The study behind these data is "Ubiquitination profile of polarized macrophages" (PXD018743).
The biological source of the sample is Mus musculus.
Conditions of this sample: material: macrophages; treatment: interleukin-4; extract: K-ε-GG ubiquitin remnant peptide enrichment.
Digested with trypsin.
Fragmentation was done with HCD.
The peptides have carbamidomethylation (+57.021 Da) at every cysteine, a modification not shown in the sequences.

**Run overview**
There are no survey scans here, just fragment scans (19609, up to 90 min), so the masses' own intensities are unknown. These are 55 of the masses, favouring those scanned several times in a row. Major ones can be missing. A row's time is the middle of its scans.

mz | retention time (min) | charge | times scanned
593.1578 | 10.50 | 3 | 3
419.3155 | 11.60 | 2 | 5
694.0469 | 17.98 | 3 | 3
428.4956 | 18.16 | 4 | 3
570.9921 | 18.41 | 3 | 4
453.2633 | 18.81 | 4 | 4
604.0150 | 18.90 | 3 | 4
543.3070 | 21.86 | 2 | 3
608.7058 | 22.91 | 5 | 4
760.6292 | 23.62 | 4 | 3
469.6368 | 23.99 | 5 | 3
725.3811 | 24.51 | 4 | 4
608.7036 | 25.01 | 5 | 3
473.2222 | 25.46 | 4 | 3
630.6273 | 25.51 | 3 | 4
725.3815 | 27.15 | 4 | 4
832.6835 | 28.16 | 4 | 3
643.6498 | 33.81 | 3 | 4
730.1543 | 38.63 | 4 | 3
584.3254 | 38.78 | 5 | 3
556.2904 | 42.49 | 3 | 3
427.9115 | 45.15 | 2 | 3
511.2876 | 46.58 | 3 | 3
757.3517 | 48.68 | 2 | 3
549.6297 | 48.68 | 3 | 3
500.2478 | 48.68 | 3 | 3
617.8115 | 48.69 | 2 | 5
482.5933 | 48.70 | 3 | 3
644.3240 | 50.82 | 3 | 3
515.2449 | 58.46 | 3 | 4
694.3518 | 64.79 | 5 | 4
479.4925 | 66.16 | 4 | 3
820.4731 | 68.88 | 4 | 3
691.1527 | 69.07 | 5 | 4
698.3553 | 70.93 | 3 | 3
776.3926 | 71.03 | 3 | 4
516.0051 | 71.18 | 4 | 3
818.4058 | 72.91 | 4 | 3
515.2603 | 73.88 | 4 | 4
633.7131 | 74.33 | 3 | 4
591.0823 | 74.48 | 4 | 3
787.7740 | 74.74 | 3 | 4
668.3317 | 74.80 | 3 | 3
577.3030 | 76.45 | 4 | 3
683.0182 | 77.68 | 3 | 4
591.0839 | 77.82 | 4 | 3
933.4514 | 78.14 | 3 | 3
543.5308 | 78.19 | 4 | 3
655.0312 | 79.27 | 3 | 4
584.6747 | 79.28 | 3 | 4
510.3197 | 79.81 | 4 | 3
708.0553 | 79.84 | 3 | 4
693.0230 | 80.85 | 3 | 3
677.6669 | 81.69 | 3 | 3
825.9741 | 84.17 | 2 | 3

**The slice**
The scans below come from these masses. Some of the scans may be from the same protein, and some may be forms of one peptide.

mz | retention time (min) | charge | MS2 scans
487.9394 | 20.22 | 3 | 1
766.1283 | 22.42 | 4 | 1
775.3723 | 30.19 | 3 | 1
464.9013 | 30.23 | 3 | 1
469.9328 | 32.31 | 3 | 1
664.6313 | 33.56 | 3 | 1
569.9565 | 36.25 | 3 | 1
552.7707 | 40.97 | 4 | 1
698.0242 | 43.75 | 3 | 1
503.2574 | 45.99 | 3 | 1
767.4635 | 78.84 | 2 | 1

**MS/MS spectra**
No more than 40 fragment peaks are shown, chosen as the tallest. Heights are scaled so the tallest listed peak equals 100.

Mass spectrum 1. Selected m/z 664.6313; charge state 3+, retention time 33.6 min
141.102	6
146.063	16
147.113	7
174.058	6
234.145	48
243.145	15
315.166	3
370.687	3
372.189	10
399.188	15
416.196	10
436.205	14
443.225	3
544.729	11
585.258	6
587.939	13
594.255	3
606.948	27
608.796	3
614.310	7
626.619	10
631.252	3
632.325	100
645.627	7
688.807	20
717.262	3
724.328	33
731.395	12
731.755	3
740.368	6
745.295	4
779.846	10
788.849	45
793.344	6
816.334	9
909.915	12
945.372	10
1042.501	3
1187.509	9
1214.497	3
Interpreted peaks: 146.063 a1; 147.113 y1; 174.058 b1; 234.145 y2; 372.189 K(gg)E internal; 399.188 PVSD internal; 416.196 b2; 436.205 y4; 443.225 K(gg)EA internal; 606.948 y16^3; 608.796 y12^2; 614.310 y6-H2O; 631.252 b10^2; 632.325 y6; 688.807 y13^2; 724.328 y14^2; 731.395 y7; 779.846 y15-H2O^2; 788.849 y15^2; 909.915 y16^2
Top candidate: (ac)-MK(gg)EACSSSSHVPVSDSK
Assignment confidence: confident, 99%
Next best: n/a
Protein: Ras association domain-containing protein 4 (Rassf4, Q8CB96)

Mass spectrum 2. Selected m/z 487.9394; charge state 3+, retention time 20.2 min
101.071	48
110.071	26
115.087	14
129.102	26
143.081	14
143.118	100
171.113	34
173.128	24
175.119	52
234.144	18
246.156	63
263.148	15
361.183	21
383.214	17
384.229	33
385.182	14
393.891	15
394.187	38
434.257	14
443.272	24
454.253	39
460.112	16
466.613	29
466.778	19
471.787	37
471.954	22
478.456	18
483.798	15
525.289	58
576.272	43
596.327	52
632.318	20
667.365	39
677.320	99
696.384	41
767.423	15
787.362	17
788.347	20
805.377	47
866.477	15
Interpreted peaks: 110.071 immonium H; 175.119 y1; 263.148 y5^2; 383.214 y3; 454.253 y4; 525.289 y5; 596.327 y6; 667.365 y7; 696.384 b5; 866.477 b7
Top candidate: RPK(gg)AEVAAAAAHR
Assignment confidence: confident, 99%
Next best: n/a
Protein: Ubiquitin-like modifier-activating enzyme 7 (Uba7, Q9DBK7)

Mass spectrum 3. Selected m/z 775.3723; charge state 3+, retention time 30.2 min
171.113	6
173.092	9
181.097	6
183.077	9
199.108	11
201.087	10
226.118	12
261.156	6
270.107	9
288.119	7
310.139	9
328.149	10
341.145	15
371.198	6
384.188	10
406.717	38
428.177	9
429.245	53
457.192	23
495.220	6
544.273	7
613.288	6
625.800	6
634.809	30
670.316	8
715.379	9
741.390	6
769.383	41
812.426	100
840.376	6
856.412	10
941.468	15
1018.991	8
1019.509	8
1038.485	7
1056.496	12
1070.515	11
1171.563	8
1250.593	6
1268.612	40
Interpreted peaks: 171.113 PT-CO internal; 173.092 a2; 181.097 PT-H2O internal; 183.077 b2-H2O; 199.108 PT internal; 201.087 b2; 226.118 PQ internal; 261.156 y2; 270.107 b3-H2O; 288.119 b3; 310.139 PTE-H2O internal; 328.149 PTE internal; 341.145 PQD internal; 384.188 ASPQ internal; 406.717 y8^2; 428.177 SPQD internal; 429.245 y4; 457.192 PTEE internal; 495.220 b5-H2O; 544.273 DSK(gg)V internal; 625.800 y12-H2O^2; 634.809 y12^2; 670.316 PQDSK(gg) internal; 715.379 y7; 769.383 PQDSK(gg)V internal; 812.426 y8; 941.468 y9; 1018.991 y18^2; 1038.485 b9-H2O; 1056.496 b9; 1070.515 y10; 1171.563 y11; 1250.593 y12-H2O; 1268.612 y12
Top candidate: EASPQDSK(gg)VPTEEPGTQPANK
Assignment confidence: confident, 99%
Next best: n/a
Protein: Ras association domain-containing protein 4 (Rassf4, Q8CB96)

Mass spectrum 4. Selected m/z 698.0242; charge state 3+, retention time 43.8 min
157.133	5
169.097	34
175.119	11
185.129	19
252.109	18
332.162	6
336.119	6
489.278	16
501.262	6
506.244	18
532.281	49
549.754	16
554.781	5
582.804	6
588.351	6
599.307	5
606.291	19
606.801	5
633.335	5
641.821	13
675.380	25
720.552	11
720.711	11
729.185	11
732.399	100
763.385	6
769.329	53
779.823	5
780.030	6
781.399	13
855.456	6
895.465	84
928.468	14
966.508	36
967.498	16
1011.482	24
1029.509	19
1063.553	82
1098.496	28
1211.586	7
Interpreted peaks: 169.097 PA internal; 175.119 y1; 252.109 b2; 332.162 PAY internal; 489.278 y4; 532.281 y10^2; 554.781 b9-H2O^2; 582.804 y11^2; 588.351 y5; 599.307 b10^2; 675.380 y6; 732.399 y7; 763.385 b6-H2O; 781.399 b6; 895.465 y8; 928.468 b7; 966.508 y9; 1029.509 b8; 1063.553 y10
Top candidate: NHK(gg)TSVFTPAYGSVTNVR
Assignment confidence: confident, 99%
Next best: n/a
Protein: Ras association domain-containing protein 4 (Rassf4, Q8CB96) (or a close relative)

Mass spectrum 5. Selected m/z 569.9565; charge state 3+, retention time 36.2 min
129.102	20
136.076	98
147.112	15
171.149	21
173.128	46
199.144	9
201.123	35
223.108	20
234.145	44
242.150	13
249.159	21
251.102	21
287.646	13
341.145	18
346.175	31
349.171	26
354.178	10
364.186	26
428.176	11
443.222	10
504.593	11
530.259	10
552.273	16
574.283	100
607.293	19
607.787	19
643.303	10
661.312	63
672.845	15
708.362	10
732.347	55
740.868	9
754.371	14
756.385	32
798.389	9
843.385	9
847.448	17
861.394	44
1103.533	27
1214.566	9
Interpreted peaks: 129.102 y1-H2O; 136.076 immonium Y; 147.112 y1; 173.128 a2; 201.123 b2; 223.108 SY-CO internal; 234.145 y2; 242.150 LQ internal; 251.102 SY internal; 287.646 y5^2; 341.145 PQD internal; 346.175 b3-H2O; 349.171 y3; 364.186 b3; 428.176 SPQD internal; 443.222 K(gg)EA internal; 530.259 K(gg)EAS internal; 552.273 y9^2; 574.283 y5; 607.293 y10-H2O^2; 607.787 y10-NH3^2; 643.303 y6-H2O; 661.312 y6; 672.845 y11^2; 732.347 y7; 754.371 y12^2; 843.385 y8-H2O; 861.394 y8; 1103.533 y9; 1214.566 y10-NH3
Top candidate: LSYLQK(gg)EASPQDSK
Assignment confidence: confident, 99%
Next best: n/a
Protein: Ras association domain-containing protein 4 (Rassf4, Q8CB96)

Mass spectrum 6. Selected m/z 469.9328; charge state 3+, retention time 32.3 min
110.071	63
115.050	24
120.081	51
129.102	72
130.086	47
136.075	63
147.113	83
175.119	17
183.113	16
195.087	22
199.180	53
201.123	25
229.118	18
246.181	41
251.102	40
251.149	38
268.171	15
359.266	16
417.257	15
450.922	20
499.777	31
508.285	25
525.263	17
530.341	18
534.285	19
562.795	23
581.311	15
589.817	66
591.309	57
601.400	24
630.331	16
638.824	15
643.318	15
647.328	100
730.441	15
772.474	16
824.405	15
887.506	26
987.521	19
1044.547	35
Interpreted peaks: 110.071 immonium H; 129.102 y1-H2O; 130.086 y1-NH3; 147.113 y1; 199.180 a2; 246.181 y2; 359.266 y3; 525.263 b8^2; 591.309 y9^2; 601.400 y4; 730.441 y5; 987.521 y7; 1044.547 y8
Top candidate: ILHGPCEK(gg)IVK
Assignment confidence: confident, 99%
Next best: n/a
Protein: Ras association domain-containing protein 4 (Rassf4, Q8CB96)

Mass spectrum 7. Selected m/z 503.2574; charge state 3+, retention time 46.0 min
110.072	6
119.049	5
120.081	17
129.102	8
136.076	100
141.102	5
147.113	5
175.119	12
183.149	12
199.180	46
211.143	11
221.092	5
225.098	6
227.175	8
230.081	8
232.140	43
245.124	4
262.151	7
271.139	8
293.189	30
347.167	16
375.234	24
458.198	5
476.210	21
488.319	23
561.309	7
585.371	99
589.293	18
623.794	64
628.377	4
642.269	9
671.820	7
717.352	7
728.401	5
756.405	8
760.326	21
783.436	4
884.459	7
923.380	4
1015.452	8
Interpreted peaks: 136.076 immonium Y; 175.119 y1; 183.149 PL-CO internal; 199.180 LI-CO internal; 211.143 PL internal; 227.175 LI internal; 245.124 y2-NH3; 262.151 y2; 293.189 y5^2; 375.234 y3; 488.319 y4; 585.371 y5; 760.326 b5
Top candidate: LK(gg)DCEYPLISR
Assignment confidence: confident, 99%
Next best: n/a
Protein: Ras association domain-containing protein 4 (Rassf4, Q8CB96)

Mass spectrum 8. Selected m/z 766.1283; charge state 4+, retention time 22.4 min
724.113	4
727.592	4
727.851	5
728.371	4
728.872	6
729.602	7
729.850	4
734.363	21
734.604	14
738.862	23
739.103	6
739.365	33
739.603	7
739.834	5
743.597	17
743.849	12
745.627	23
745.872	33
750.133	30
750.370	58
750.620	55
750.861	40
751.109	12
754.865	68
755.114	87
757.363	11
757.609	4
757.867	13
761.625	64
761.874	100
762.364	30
Interpreted peaks: -
Top candidate: unidentified

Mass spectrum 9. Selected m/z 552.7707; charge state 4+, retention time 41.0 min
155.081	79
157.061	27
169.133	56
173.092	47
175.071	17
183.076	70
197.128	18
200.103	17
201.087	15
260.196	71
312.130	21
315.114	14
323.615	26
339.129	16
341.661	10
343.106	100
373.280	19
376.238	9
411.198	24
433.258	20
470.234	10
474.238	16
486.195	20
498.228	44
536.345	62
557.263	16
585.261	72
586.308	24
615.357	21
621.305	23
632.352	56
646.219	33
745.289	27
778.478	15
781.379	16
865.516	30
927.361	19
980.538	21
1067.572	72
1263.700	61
Interpreted peaks: 157.061 SS-H2O internal; 169.133 VP-CO internal; 173.092 a2; 175.071 SS internal; 183.076 b2-H2O; 197.128 VP internal; 201.087 b2; 260.196 y2; 312.130 SSH internal; 343.106 b3-H2O; 373.280 y3; 411.198 SSHV internal; 433.258 y6^2; 536.345 y4; 632.352 y10^2; 778.478 y5; 865.516 y6; 927.361 b9-H2O; 980.538 y7; 1067.572 y8; 1263.700 y10
Top candidate: EACSSSSHVPVSDSK(gg)YILK
Assignment confidence: confident, 99%
Next best: n/a
Protein: Ras association domain-containing protein 4 (Rassf4, Q8CB96)

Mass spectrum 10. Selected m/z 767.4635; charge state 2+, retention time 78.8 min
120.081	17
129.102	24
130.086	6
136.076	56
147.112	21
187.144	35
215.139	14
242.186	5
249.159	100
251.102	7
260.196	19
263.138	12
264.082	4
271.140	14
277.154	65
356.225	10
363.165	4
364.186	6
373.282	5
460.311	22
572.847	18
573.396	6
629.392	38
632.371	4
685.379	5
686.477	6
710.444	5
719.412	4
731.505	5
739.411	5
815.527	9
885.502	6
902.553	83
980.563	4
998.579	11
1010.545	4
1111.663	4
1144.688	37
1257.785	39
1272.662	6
Interpreted peaks: 129.102 y1-H2O; 130.086 y1-NH3; 136.076 immonium Y; 147.112 y1; 242.186 y2-H2O; 249.159 a2; 260.196 y2; 277.154 b2; 373.282 y3; 460.311 y4; 572.847 y9^2; 573.396 y5; 629.392 y10^2; 632.371 b4; 686.477 y6; 719.412 b5; 815.527 y7; 902.553 y8; 1144.688 y9; 1257.785 y10
Top candidate: YILK(gg)SELLSLLK
Assignment confidence: confident, 99%
Next best: n/a
Protein: Ras association domain-containing protein 4 (Rassf4, Q8CB96)

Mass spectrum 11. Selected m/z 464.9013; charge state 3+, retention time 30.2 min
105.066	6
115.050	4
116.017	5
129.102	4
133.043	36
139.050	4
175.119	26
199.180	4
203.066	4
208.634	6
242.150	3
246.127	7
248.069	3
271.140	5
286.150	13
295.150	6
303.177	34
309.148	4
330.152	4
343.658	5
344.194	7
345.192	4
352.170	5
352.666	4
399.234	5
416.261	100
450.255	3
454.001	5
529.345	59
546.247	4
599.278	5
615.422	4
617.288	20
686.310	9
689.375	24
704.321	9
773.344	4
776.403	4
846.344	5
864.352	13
Interpreted peaks: 133.043 immonium C(cam); 175.119 y1; 203.066 SD internal; 208.634 y3^2; 242.150 IQ internal; 248.069 SC internal; 286.150 y2-NH3; 303.177 y2; 309.148 b5^2; 343.658 b6-H2O^2; 344.194 b2; 345.192 y5^2; 352.666 b6^2; 399.234 y3-NH3; 416.261 y3; 529.345 y4; 546.247 b4; 599.278 b5-H2O; 617.288 b5; 686.310 b6-H2O; 689.375 y5; 704.321 b6; 776.403 y6; 846.344 b7-H2O; 864.352 b7
Top candidate: TK(gg)SDASCIIQR
Assignment confidence: confident, 99%
Next best: n/a
Protein: Ras association domain-containing protein 4 (Rassf4, Q8CB96)

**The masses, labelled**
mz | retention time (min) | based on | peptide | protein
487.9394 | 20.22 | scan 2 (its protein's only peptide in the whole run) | RPK(gg)AEVAAAAAHR | Uba7 (rests on one peptide)
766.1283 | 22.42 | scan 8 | unlabelled | -
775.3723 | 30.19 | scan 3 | EASPQDSK(gg)VPTEEPGTQPANK | Rassf4
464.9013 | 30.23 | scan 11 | TK(gg)SDASCIIQR | Rassf4
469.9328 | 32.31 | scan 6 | ILHGPCEK(gg)IVK | Rassf4
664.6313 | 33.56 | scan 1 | (ac)-MK(gg)EACSSSSHVPVSDSK | Rassf4
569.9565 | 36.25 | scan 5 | LSYLQK(gg)EASPQDSK | Rassf4
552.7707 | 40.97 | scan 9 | EACSSSSHVPVSDSK(gg)YILK | Rassf4
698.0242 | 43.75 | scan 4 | NHK(gg)TSVFTPAYGSVTNVR | Rassf4 (or a close relative)
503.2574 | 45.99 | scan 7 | LK(gg)DCEYPLISR | Rassf4
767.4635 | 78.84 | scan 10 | YILK(gg)SELLSLLK | Rassf4

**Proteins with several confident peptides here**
- Scans 1, 3, 4, 5, 6, 7, 9, 10 and 11: 9 peptides of Ras association domain-containing protein 4 (Rassf4, Q8CB96). These scans cover residues 1-29, 90-116, 140-150, 176-193 and 234-255 of its 322 residues. 1 of the peptides could also come from a close relative.